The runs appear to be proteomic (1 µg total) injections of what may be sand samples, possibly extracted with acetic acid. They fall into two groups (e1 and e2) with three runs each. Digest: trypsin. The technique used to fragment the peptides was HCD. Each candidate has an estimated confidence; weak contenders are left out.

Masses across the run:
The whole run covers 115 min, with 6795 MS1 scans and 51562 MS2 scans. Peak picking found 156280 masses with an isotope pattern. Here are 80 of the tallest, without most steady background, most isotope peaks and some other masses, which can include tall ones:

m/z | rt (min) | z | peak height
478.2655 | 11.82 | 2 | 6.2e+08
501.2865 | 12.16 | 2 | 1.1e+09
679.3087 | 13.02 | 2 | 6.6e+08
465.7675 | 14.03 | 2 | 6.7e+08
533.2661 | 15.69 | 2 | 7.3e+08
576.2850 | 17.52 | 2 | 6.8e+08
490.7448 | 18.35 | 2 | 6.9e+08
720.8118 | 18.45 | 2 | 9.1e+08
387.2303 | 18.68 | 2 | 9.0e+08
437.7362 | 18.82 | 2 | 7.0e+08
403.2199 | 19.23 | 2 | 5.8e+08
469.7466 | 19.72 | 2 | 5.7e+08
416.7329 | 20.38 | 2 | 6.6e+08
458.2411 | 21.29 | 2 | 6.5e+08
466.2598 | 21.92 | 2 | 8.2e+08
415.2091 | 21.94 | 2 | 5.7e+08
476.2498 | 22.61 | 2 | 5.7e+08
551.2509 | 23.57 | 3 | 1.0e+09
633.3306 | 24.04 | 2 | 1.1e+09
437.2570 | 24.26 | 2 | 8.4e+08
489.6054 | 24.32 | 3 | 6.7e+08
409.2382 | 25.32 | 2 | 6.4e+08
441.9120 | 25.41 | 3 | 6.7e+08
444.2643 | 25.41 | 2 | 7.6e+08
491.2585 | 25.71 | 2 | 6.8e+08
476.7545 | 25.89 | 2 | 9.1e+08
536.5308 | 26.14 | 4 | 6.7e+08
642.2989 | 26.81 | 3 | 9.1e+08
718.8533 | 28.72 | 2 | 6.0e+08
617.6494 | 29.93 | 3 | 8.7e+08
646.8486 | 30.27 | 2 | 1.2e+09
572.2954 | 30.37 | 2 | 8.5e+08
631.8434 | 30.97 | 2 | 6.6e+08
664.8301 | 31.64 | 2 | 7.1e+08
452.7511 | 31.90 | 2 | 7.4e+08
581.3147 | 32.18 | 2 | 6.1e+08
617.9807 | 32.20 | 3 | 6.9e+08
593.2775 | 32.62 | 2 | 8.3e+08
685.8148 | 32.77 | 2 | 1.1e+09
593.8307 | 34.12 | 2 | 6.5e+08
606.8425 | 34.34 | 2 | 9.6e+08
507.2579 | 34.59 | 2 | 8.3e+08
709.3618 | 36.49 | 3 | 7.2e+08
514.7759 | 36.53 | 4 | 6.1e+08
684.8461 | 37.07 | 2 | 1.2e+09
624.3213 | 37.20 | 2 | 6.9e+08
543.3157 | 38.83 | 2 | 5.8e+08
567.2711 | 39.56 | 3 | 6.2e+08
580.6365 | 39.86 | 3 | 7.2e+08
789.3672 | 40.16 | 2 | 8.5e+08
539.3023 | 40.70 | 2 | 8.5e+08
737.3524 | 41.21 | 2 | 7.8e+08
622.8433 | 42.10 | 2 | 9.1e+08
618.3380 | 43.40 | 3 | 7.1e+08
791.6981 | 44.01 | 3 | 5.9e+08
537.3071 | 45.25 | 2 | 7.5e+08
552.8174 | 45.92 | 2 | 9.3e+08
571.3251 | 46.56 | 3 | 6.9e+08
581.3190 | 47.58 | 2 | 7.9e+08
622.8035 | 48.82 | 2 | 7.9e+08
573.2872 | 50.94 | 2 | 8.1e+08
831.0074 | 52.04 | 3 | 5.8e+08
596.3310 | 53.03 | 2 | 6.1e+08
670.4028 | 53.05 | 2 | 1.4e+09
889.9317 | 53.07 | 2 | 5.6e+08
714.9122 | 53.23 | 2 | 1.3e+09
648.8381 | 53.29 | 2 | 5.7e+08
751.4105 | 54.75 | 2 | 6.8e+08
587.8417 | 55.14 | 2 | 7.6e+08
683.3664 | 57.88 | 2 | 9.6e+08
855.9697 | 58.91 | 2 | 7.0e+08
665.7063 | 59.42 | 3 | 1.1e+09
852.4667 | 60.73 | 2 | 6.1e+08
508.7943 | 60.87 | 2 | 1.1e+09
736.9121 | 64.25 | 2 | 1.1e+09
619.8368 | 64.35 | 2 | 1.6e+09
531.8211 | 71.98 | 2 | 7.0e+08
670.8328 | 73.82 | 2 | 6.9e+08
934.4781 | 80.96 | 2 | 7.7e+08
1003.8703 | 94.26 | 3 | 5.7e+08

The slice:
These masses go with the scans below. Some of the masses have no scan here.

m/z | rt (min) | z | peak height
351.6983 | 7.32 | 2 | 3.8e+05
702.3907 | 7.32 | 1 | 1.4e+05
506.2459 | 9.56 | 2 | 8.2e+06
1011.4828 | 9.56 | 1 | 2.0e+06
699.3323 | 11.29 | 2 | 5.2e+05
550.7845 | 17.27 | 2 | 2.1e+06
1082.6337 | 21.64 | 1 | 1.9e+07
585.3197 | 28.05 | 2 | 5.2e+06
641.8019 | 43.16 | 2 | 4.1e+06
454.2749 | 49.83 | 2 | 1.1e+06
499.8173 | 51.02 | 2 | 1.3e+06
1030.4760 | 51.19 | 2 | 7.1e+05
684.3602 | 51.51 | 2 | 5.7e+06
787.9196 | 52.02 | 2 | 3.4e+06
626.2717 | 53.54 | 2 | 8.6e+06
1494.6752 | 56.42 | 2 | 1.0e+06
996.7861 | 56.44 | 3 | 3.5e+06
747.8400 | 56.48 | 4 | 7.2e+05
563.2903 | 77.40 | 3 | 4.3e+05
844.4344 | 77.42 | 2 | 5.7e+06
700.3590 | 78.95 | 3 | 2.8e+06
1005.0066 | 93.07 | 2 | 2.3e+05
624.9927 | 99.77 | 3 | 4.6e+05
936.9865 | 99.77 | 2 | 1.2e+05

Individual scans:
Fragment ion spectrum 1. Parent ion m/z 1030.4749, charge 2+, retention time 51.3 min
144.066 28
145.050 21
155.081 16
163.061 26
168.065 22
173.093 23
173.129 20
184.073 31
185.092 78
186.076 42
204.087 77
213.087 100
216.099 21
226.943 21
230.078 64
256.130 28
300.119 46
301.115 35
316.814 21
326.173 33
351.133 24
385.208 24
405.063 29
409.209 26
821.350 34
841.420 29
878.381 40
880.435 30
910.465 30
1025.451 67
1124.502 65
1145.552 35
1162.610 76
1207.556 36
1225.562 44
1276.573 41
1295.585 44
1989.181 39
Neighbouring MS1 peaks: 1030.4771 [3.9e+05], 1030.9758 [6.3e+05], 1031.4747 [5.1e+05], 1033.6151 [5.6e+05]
Peptide: NDANPATHGFVTSPDITTAM, strong, 90%
Assignments:
ion	m/z
b10	1025.451
b11	1124.502
b2	230.078
SPD internal	300.119
b12	1225.562
b13-17	1295.585
b9	878.381
b12-18	1207.556
b3	301.115
b8	821.350
PDI internal	326.173
y17^2+	880.435
VTSP internal	385.208

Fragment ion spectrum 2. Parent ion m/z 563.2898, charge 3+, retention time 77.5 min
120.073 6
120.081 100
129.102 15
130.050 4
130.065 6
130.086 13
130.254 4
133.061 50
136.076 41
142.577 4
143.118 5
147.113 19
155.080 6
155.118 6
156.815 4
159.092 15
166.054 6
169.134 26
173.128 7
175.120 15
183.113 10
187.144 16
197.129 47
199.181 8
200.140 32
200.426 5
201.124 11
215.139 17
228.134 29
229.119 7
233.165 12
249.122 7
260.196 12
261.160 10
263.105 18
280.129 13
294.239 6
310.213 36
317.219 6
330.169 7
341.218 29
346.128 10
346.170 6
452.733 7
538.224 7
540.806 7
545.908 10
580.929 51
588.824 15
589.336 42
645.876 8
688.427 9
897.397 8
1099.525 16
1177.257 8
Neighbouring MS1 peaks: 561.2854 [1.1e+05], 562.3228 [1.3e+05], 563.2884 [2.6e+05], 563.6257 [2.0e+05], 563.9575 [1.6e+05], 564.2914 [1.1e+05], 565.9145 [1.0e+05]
Peptide: NLLASEEDNLPVLFN, strong, 90%
Assignments:
ion	m/z
Imm-F	120.081
y1	133.061
y5	589.336
LPV internal	310.213
a2	200.140
b2	228.134
b3	341.218
y2-17	263.105
b10	1099.525
y2	280.129

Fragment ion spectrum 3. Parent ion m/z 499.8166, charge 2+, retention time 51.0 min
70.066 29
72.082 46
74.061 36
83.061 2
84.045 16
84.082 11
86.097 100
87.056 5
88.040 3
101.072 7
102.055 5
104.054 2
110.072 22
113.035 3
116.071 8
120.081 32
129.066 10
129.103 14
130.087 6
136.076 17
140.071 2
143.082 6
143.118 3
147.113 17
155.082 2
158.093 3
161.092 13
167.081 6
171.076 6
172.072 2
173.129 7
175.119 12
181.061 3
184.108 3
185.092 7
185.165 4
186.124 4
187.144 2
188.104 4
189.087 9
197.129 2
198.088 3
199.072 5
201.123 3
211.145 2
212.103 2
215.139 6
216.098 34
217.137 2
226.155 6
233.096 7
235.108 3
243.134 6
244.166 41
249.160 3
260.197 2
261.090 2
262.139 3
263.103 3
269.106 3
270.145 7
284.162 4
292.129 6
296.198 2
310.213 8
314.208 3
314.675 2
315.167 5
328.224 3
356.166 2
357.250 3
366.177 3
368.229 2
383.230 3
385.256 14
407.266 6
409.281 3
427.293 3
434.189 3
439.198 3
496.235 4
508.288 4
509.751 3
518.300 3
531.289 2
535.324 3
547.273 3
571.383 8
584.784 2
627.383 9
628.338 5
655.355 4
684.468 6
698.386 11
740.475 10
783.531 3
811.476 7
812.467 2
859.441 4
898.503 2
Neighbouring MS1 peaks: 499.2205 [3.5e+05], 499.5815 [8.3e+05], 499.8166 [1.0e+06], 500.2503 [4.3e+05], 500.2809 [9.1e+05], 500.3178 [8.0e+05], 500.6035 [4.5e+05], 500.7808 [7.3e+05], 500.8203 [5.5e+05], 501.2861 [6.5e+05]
Peptide: TNVLTLIPK, very strong, 99%
Assignments:
ion	m/z
Imm-L/I	86.097
Imm-V	72.082
y2	244.166
a1	74.061
b2	216.098
Imm-P	70.066
y1	147.113
y1-18	129.103
Imm-K-17	84.082
LTL-18 internal	310.213
y5	571.383
y1-17	130.087
LT internal	215.139
y6	684.468
y2-18	226.155
b3	315.167
Imm-N	87.056
b2-17	199.072
a2	188.104
y3	357.250
VLTL internal	427.293
y7	783.531
b2-18	198.088
LTL internal	328.224
VLT internal	314.208
VLT-18 internal	296.198
LT-18 internal	197.129
IP internal	211.145
LT-28 internal	187.144
Probable co-eluting peptide: TSLYQFLK (2+, m/z 500.28): b2 189.087, y2 260.197, y3 407.266, y4 535.324, y5 698.386, y6 811.476, y7 898.503

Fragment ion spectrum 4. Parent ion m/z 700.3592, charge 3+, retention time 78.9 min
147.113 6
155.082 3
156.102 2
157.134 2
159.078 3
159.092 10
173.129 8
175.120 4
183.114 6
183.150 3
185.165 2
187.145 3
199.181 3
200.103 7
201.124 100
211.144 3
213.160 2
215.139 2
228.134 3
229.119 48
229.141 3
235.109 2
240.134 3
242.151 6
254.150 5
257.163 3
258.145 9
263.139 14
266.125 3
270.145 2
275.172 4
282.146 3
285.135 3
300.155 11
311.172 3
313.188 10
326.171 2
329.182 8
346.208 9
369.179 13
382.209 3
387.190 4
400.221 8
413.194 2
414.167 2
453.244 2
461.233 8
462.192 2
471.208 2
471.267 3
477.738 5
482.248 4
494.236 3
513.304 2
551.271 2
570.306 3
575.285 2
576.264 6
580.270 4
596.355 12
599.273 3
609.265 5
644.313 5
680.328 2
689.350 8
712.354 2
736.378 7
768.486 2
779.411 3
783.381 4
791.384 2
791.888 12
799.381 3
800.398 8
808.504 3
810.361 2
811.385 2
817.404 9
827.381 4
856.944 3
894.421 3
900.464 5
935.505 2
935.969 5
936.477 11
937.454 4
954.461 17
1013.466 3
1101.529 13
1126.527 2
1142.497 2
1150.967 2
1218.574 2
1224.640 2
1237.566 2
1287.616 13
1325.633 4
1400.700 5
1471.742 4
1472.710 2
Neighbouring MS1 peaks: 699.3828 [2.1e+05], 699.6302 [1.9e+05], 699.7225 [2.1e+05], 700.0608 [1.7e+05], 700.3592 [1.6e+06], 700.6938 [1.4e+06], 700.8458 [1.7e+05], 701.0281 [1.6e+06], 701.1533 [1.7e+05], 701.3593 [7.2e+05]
Peptide: DLASIQALWFHQIDDAQK, very strong, 99%
Assignments:
ion	m/z
a2	201.124
b2	229.119
y8	954.461
y9	1101.529
b4-18	369.179
y10	1287.616
y13-17^2+	791.888
b3	300.155
y16^2+ iso1	936.477
IQA internal	313.188
Imm-W	159.092
y2-17	258.145
y7	817.404
y3	346.208
y4	461.233
y13^2+	800.398
y3-17	329.182
y6	689.350
ASIQ internal	400.221
y12^2+	736.378
QA internal	200.103
y1	147.113
y5	576.264
IQ internal	242.151
y11	1400.700
y15^2+	900.464
y10^2+	644.313
y16^2+	935.969
y8^2+	477.738
b4	387.190
y12	1471.742
y8-17	937.454
y2	275.172
FH internal	285.135
HQ internal	266.125
y2-18	257.163
y7-18	799.381
b3-18	282.146
WFHQ internal	599.273
HQID internal	494.236
y14^2+	856.944
AS internal	159.078
FHQ internal	413.194
y13-18^2+	791.384
y9^2+	551.271

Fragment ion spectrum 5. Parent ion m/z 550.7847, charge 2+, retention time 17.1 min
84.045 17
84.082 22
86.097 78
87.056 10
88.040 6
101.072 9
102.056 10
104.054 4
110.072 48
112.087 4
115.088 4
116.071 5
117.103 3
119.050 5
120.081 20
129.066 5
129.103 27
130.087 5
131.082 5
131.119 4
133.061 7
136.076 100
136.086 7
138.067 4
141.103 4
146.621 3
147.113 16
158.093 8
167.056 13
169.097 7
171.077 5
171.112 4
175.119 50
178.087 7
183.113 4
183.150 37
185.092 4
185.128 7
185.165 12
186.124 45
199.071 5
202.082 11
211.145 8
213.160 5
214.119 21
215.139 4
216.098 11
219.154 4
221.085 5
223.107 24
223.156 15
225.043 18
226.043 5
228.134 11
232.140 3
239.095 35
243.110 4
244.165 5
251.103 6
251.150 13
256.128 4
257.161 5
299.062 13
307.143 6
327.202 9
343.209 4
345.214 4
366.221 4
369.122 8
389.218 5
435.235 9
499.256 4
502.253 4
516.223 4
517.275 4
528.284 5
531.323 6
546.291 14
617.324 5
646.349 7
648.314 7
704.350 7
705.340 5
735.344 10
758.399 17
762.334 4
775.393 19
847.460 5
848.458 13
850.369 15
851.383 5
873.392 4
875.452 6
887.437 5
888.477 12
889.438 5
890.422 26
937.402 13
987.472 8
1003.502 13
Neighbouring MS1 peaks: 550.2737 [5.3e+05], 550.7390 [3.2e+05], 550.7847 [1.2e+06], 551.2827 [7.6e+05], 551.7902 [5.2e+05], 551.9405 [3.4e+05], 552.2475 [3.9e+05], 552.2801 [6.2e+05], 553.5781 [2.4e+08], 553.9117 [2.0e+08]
Peptide: IPDADKANEK, moderate, 70%
Assignments:
ion	m/z
Imm-L/I	86.097
a2	183.150
y1-18	129.103
y8	890.422
Imm-K-17	84.082
y7	775.393
Imm-E-18	84.045
y1	147.113
Imm-N	87.056
Imm-E	102.056
y9	987.472
b2	211.145
y6	704.350
Imm-D	88.040
y1-17	130.087
y8-17	873.392

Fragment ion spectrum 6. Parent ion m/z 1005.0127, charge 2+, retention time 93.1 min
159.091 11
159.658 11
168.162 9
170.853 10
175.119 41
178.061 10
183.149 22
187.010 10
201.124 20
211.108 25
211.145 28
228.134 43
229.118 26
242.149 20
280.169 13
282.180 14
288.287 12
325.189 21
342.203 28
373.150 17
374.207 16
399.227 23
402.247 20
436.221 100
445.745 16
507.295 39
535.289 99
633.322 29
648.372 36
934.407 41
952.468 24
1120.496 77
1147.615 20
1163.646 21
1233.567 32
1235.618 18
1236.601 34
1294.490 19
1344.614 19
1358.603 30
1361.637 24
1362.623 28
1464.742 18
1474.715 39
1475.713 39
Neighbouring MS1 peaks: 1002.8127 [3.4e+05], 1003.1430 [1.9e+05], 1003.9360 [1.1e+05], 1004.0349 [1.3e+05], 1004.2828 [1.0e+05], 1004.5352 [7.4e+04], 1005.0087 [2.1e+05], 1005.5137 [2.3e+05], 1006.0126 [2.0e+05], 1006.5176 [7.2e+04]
Peptide: (pyro)-QPVQVLQIWADDVETER, strong, 90%
Assignments:
ion	m/z
b4	436.221
b5	535.289
y9	1120.496
VQ internal	228.134
y8	934.407
y1	175.119
y12 iso1	1475.713
a5	507.295
y12	1474.715
b6	648.372
y10	1233.567
y5	633.322
VE internal	229.118
VE-18 internal	211.108
y11	1361.637
PVQ internal	325.189
VE-28 internal	201.124
LQ internal	242.149
y11-17	1344.614
WAD internal	373.150
a3	280.169
Imm-W	159.091

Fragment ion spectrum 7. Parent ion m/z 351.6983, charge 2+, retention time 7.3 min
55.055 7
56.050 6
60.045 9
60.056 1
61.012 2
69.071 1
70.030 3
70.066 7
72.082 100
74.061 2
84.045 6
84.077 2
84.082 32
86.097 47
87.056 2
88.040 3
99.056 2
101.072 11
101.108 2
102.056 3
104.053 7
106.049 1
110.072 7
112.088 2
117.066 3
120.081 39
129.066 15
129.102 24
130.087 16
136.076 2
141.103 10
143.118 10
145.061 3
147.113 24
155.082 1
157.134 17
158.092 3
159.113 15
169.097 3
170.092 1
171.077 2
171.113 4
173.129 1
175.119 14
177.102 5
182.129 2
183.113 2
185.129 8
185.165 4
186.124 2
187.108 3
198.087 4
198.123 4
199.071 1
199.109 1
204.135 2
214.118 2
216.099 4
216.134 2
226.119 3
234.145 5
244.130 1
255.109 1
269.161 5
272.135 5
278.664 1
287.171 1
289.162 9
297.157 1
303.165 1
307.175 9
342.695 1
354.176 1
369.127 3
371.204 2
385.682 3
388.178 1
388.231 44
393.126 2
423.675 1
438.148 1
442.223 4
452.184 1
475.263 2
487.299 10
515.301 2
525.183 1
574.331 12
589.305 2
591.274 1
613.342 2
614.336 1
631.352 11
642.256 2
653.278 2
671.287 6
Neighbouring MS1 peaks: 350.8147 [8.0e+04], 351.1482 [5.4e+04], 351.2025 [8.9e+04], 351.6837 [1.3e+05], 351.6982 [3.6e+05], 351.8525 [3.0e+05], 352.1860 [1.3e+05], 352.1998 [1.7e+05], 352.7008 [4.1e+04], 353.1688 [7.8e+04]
Peptide: AGSVVNR, very strong, 99%
Assignments:
ion	m/z
Imm-V	72.082
y3	388.231
b2	129.066
y1	175.119
y5	574.331
y6	631.352
a2	101.072
y4	487.299
y2	289.162
Imm-S	60.045
y6-18^2+	307.175
y2-17	272.135
b3-18	198.087
b3	216.099
y1-17	158.092
GSV-18 internal	226.119
y6-18	613.342
y3-17	371.204
Imm-N	87.056
Imm-R-17	112.088
precursor-18^2+	342.695
GSV internal	244.130
b4-18	297.157
y5-18^2+	278.664

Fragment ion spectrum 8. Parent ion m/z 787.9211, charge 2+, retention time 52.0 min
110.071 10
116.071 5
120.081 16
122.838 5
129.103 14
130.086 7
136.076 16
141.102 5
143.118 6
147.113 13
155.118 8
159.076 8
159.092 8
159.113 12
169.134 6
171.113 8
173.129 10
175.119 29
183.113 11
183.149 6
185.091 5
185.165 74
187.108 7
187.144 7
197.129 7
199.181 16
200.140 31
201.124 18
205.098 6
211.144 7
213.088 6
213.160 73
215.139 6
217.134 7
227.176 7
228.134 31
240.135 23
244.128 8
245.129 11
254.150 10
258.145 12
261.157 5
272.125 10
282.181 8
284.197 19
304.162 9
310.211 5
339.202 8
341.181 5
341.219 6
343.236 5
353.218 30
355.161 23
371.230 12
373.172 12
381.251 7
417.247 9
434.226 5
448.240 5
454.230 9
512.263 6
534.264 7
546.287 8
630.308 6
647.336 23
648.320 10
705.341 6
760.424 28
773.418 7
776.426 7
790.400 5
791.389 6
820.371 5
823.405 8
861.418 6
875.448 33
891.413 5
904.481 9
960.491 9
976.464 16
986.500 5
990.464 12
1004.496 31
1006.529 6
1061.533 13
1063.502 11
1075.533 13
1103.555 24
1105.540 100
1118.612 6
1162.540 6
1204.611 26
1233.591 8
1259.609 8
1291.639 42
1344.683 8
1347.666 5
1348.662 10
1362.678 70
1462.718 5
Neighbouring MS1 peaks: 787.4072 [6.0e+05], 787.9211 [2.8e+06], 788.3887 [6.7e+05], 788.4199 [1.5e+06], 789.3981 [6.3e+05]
Peptide: IVASVTEDITEIER, very strong, 99%
Assignments:
ion	m/z
y9	1105.540
a2	185.165
b2	213.160
y12	1362.678
y11	1291.639
y7	875.448
y8	1004.496
b4-18	353.218
y1	175.119
y6	760.424
y10	1204.611
y5	647.336
VAS-18 internal	240.135
b3	284.197
VT internal	201.124
b4	371.230
VAS internal	258.145
SV-28 internal	159.113
VT-18 internal	183.113
VT-28 internal	173.129
y2	304.162
y3	417.247
y4	546.287
VA internal	171.113
AS internal	159.076
IT-28 internal	187.144
IT-18 internal	197.129
SV internal	187.108
IT internal	215.139
VA-28 internal	143.118
y5-17	630.308
a4	343.236
Probable co-eluting peptide: IVPFLTQGSGVVTTR (2+, m/z 787.95): b3 310.211, y8 776.426, y9 904.481, y11 1118.612

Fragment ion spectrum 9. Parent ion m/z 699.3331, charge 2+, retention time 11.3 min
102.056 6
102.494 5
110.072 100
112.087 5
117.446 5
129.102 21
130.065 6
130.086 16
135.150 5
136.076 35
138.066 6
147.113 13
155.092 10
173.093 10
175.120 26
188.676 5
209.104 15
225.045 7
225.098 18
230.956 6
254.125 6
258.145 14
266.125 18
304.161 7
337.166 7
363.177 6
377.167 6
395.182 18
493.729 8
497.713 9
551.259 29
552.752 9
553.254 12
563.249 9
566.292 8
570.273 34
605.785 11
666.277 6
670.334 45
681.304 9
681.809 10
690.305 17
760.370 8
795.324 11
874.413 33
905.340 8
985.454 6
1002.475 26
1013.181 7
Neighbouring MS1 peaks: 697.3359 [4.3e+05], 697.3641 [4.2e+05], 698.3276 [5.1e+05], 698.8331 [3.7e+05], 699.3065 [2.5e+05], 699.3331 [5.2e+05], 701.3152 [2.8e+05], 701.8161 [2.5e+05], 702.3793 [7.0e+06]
Peptide: WAHQNGHYVER isolated at M+1, very strong, 99%
Assignments:
ion	m/z
Imm-H	110.072
Imm-Y	136.076
y9^2+	570.273
y7	874.413
y8	1002.475
y1	175.120
b3	395.182
HQ internal	266.125
precursor-17^2+	690.305
AH internal	209.104
y10^2+	605.785
b8^2+	497.713
y6	760.370
y4	566.292
y2	304.161
b3-18	377.167
y8-17	985.454
Imm-E	102.056
Imm-R-17	112.087

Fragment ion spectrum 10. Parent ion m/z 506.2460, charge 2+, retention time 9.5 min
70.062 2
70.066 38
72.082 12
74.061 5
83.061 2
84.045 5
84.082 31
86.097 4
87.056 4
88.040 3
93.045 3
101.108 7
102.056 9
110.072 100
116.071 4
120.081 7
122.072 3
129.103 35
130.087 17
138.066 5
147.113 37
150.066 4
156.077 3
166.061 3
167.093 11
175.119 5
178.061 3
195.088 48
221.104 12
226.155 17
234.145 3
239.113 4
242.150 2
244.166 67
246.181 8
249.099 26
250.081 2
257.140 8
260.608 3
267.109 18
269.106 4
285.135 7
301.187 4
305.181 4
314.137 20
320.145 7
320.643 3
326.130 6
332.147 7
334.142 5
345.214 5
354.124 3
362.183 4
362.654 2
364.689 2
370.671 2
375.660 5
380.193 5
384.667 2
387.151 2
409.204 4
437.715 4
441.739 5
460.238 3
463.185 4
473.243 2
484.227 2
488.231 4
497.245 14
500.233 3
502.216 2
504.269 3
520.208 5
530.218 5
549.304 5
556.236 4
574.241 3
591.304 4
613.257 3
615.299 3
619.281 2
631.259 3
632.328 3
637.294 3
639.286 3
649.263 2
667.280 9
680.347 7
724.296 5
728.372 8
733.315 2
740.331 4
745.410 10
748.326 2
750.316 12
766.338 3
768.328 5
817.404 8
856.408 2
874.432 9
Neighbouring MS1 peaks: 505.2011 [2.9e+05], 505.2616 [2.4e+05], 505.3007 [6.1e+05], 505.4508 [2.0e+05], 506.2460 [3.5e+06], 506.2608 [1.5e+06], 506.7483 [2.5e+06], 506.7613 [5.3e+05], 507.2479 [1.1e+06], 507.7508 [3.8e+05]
Peptide: HGHMGFTPK, very strong, 99%
Assignments:
ion	m/z
Imm-H	110.072
y2	244.166
b2	195.088
Imm-P	70.066
y1	147.113
y1-18	129.103
Imm-K-17	84.082
b3-18	314.137
y1-17	130.087
y2-18	226.155
precursor-18^2+	497.245
b7-18	750.316
a2	167.093
b6	667.280
y8	874.432
y7	817.404
Imm-K	101.108
b3	332.147
Imm-F	120.081
y6	680.347
GHM internal	326.130
b5	520.208
b7	768.328
Imm-T	74.061
y5	549.304
b7-18^2+	375.660
y3	345.214
b6^2+	334.142
HM internal	269.106
y8^2+	437.715
b4	463.185
a7	740.331
y7^2+	409.204
b5^2+	260.608
a6	639.286
b7^2+	384.667
y8-18	856.408
b6-18	649.263
Probable co-eluting peptide: EHIQEEVK (2+, m/z 506.26): y2 246.181, b2 267.109, b3 380.193, y4 504.269, y5 632.328, b5 637.294, y6 745.410, b6 766.338

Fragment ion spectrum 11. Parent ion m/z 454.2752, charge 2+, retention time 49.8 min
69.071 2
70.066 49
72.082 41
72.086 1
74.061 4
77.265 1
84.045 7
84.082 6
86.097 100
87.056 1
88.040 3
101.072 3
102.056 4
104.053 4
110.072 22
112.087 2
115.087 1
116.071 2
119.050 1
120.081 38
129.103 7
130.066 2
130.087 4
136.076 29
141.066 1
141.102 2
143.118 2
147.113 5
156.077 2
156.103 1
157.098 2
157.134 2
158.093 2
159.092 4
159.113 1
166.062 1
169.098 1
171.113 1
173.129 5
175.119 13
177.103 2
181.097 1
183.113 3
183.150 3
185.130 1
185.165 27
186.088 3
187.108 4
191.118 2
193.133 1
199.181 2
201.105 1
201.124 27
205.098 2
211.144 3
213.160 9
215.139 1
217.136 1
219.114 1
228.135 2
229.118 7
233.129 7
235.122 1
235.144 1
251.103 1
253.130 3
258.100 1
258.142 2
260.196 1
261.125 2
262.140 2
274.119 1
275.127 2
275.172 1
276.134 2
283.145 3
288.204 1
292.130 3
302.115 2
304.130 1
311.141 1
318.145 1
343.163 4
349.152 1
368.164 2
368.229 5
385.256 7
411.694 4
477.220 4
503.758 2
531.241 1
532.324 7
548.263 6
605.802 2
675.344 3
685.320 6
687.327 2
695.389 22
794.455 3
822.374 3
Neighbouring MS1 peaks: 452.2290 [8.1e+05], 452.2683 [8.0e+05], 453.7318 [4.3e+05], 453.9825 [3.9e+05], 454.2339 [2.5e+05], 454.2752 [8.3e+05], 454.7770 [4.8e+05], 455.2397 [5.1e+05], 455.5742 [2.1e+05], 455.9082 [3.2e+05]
Peptide: LVYFPLR, very strong, 99%
Assignments:
ion	m/z
Imm-L/I	86.097
Imm-P	70.066
Imm-V	72.082
Imm-F	120.081
Imm-Y	136.076
a2	185.165
y5	695.389
y1	175.119
b2	213.160
y3	385.256
y4	532.324
y3-17	368.229
PL internal	211.144
YF-28 internal	283.145
PL-28 internal	183.150
y6	794.455
y1-17	158.093
Imm-R-17	112.087
YF internal	311.141
y2	288.204

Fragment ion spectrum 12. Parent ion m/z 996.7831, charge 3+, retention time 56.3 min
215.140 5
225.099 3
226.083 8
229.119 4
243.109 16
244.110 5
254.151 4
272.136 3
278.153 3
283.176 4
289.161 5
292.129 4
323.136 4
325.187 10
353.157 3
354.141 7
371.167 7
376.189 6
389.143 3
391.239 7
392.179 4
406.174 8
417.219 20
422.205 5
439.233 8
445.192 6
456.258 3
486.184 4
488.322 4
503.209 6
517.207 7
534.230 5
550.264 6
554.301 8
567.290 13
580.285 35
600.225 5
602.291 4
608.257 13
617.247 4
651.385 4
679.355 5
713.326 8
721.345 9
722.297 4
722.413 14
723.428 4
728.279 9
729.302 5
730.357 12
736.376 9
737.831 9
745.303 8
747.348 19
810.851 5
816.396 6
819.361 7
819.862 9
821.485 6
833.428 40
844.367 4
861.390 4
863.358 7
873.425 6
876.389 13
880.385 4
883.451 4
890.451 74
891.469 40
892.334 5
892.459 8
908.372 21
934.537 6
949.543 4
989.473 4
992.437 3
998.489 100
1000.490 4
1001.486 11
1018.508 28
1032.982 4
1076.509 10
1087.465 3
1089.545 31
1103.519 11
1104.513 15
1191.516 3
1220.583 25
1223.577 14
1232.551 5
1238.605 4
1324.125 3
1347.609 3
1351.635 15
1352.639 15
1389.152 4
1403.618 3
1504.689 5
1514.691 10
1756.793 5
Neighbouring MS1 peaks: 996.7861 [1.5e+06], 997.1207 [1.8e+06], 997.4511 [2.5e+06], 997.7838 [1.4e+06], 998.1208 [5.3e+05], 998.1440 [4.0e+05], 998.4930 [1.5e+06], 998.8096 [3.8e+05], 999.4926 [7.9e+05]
Peptide: WGMQNQYPVQNQYMMAQGPGVYQNR, very strong, 99%
Assignments:
ion	m/z
y8	890.451
y7	833.428
y4	580.285
y10	1089.545
y9	1018.508
y11	1220.583
b7	908.372
y3	417.219
QN internal	243.109
y12 iso1	1352.639
y12	1351.635
PVQNQ internal	567.290
PVQNQY internal	730.357
y9-17	1001.486
PVQ internal	325.187
y13	1514.691
b6-17	728.279
y6	736.376
NQY internal	406.174
PVQN internal	439.233
b6	745.303
QNQ internal	371.167
y8-17	873.425
b4	503.209
y7-17	816.396
b2	244.110
b10	1232.551
QNQY internal	534.230
b5-17	600.225
y2	289.161
y5	679.355
y15	1756.793
b5	617.247
QY internal	292.129
y11-17^2+	602.291
b4-17	486.184
PGV internal	254.151
y2-17	272.136
b9-17	1087.465

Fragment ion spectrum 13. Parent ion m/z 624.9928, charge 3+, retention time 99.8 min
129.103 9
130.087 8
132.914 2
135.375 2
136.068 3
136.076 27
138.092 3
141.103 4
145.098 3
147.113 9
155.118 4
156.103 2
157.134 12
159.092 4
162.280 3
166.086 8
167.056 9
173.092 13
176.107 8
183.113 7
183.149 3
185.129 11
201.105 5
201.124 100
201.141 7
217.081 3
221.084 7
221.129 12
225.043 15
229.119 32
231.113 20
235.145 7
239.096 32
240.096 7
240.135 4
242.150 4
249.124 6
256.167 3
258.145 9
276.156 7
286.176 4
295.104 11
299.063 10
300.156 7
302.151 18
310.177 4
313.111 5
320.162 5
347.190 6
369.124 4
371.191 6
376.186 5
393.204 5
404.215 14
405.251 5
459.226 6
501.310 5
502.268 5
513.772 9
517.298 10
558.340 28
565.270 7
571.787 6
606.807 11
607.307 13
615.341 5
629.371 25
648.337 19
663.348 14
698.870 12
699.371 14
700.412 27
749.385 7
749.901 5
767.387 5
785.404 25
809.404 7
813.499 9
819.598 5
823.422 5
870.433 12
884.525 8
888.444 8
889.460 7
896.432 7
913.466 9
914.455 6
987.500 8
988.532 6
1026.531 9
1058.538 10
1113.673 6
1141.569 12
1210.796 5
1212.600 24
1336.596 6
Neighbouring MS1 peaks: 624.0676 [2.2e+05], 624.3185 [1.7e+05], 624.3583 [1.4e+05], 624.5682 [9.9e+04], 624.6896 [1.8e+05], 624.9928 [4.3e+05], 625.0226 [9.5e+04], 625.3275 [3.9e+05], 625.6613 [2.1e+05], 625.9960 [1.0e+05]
Peptide: DLFTAIADLQHMLGAEK, very strong, 99%
Assignments:
ion	m/z
a2	201.124
b2	229.119
y7	785.404
y11	1212.600
y6	648.337
MLG internal	302.151
y4	404.215
y12^2+	663.348
y13^2+ iso1	699.371
y11^2+ iso1	607.307
y13^2+	698.870
y10	1141.569
y11^2+	606.807
y5	517.298
y9	1026.531
y1-18	129.103
y1	147.113
y8	913.466
y9^2+	513.772
y2-18	258.145
y1-17	130.087
IAD internal	300.156
y2	276.156
y14^2+	749.385
y8-17	896.432
b4-18	459.226
AIAD internal	371.191
y3	347.190
y7^2+	393.204
b3	376.186
y7-18	767.387
FTA internal	320.162
LGA internal	242.150
TAI internal	286.176
AIA internal	256.167

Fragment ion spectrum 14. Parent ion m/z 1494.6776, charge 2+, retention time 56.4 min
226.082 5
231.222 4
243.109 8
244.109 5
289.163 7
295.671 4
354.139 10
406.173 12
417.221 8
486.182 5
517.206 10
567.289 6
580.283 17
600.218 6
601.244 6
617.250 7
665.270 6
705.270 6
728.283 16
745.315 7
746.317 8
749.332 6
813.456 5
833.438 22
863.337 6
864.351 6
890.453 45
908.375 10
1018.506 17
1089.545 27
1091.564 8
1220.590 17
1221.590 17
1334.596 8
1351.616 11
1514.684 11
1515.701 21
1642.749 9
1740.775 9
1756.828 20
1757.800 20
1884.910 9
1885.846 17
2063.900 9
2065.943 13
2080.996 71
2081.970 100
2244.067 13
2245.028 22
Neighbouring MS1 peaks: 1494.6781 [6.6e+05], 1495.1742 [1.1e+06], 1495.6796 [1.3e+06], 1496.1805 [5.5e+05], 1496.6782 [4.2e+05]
The same neutral mass as scan 12, in a different charge state and at about the same time. The peaks in common include scan 12's y4, y7, y8, y9, y10, y11, y12 and y13.
Peptide: WGMQNQYPVQNQYMMAQGPGVYQNR, very strong, 99%
Assignments:
ion	m/z
y18	2080.996
y8	890.453
y10	1089.545
y7	833.438
y9	1018.506
y11 iso1	1221.590
y11	1220.590
y4	580.283
b6-17	728.283
y19	2244.067
NQY internal	406.173
y13	1514.684
y12	1351.616
b7	908.375
y14	1642.749
y3	417.221
y12-17	1334.596
QN internal	243.109
b6	745.315
y2	289.163
b5	617.250
b5-17	600.218
PVQNQ internal	567.289
y13-17^2+	749.332
b4-17	486.182
b2	244.109

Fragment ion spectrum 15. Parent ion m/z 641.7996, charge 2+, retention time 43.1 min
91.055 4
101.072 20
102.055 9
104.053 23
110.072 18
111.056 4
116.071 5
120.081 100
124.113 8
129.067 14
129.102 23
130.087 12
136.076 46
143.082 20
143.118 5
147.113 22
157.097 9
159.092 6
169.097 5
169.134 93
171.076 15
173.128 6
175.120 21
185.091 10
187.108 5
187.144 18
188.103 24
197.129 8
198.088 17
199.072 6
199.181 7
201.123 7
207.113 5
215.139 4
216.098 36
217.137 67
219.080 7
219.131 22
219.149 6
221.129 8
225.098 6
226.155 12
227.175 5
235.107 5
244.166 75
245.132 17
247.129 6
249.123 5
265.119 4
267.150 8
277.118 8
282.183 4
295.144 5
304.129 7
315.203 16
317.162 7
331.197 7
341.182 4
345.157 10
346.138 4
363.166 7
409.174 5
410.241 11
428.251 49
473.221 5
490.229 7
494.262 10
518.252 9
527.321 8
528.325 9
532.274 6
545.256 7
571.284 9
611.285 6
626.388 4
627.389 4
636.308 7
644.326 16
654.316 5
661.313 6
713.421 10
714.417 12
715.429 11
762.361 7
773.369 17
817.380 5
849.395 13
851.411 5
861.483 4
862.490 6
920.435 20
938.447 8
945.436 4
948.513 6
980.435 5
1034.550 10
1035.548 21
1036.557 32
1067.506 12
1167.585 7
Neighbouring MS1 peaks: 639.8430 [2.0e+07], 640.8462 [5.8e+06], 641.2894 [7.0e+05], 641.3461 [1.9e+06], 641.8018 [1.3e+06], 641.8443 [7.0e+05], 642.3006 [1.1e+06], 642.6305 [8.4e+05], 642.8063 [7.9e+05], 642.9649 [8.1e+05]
Peptide: NTFFEVDDAPK, strong, 90%
Assignments:
ion	m/z
Imm-F	120.081
y2	244.166
b2	216.098
a2	188.103
y1-18	129.102
y1	147.113
y8	920.435
y7	773.369
b2-18	198.088
y6	644.326
y3	315.203
y1-17	130.087
y2-18	226.155
y9	1067.506
b3-18	345.157
Imm-E	102.055
y5	545.256
b3	363.166
b2-17	199.072
b3-17	346.138

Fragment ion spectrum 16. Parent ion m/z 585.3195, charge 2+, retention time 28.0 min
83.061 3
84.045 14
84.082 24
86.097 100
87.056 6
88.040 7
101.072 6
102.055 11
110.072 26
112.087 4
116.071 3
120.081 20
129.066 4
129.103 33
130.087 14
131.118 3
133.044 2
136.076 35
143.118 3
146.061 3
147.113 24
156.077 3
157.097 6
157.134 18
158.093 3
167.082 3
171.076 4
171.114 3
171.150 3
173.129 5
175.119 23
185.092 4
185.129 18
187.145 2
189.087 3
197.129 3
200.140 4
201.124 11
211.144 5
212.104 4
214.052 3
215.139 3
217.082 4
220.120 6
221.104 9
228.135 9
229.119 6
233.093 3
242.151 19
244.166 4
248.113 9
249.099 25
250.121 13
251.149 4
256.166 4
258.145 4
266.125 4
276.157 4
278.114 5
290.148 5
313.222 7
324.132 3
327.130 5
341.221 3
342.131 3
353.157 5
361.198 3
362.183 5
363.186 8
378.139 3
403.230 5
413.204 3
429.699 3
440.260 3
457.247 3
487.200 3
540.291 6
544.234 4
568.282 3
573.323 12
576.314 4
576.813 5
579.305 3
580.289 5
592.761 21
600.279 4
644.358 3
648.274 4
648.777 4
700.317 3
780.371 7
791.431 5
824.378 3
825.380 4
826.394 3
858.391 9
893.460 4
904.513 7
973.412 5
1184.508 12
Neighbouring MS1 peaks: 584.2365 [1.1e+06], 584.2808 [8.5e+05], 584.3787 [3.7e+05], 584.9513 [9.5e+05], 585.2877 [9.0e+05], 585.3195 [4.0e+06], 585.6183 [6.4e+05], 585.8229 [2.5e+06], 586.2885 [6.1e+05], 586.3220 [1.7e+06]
Peptide: QHLFAPISEK, very strong, 99%
Assignments:
ion	m/z
Imm-L/I	86.097
y1-18	129.103
Imm-H	110.072
b2-17	249.099
Imm-K-17	84.082
y1	147.113
Imm-F	120.081
Imm-E-18	84.045
y1-17	130.087
y5	573.323
Imm-E	102.055
b2-18	248.113
y3	363.186
y8	904.513
a1	101.072
y7	791.431
b3-17	362.183
precursor-18^2+ iso1	576.813
b5-17	580.289
y2-18	258.145
y2	276.157
precursor-18^2+	576.314
b2	266.125
b5-18	579.305
y6	644.358
b3-18	361.198

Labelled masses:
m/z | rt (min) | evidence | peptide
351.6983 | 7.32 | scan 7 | AGSVVNR
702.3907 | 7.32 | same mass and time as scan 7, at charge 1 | AGSVVNR
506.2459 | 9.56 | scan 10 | HGHMGFTPK
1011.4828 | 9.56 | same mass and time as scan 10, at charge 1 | HGHMGFTPK
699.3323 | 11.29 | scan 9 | WAHQNGHYVER isolated at M+1
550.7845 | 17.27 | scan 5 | IPDADKANEK (uncertain)
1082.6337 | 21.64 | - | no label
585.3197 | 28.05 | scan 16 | QHLFAPISEK
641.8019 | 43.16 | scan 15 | NTFFEVDDAPK
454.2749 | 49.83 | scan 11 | LVYFPLR
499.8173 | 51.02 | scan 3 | TNVLTLIPK
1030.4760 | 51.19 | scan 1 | NDANPATHGFVTSPDITTAM
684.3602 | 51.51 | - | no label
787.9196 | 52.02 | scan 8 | IVASVTEDITEIER
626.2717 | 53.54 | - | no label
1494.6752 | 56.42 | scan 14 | WGMQNQYPVQNQYMMAQGPGVYQNR
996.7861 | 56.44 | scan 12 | WGMQNQYPVQNQYMMAQGPGVYQNR
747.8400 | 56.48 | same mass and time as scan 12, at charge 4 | WGMQNQYPVQNQYMMAQGPGVYQNR
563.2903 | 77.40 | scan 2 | NLLASEEDNLPVLFN
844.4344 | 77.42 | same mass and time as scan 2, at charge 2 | NLLASEEDNLPVLFN
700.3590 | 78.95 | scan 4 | DLASIQALWFHQIDDAQK
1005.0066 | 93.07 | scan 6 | (pyro)-QPVQVLQIWADDVETER
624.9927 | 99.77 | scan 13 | DLFTAIADLQHMLGAEK
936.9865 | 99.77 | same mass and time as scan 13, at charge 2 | DLFTAIADLQHMLGAEK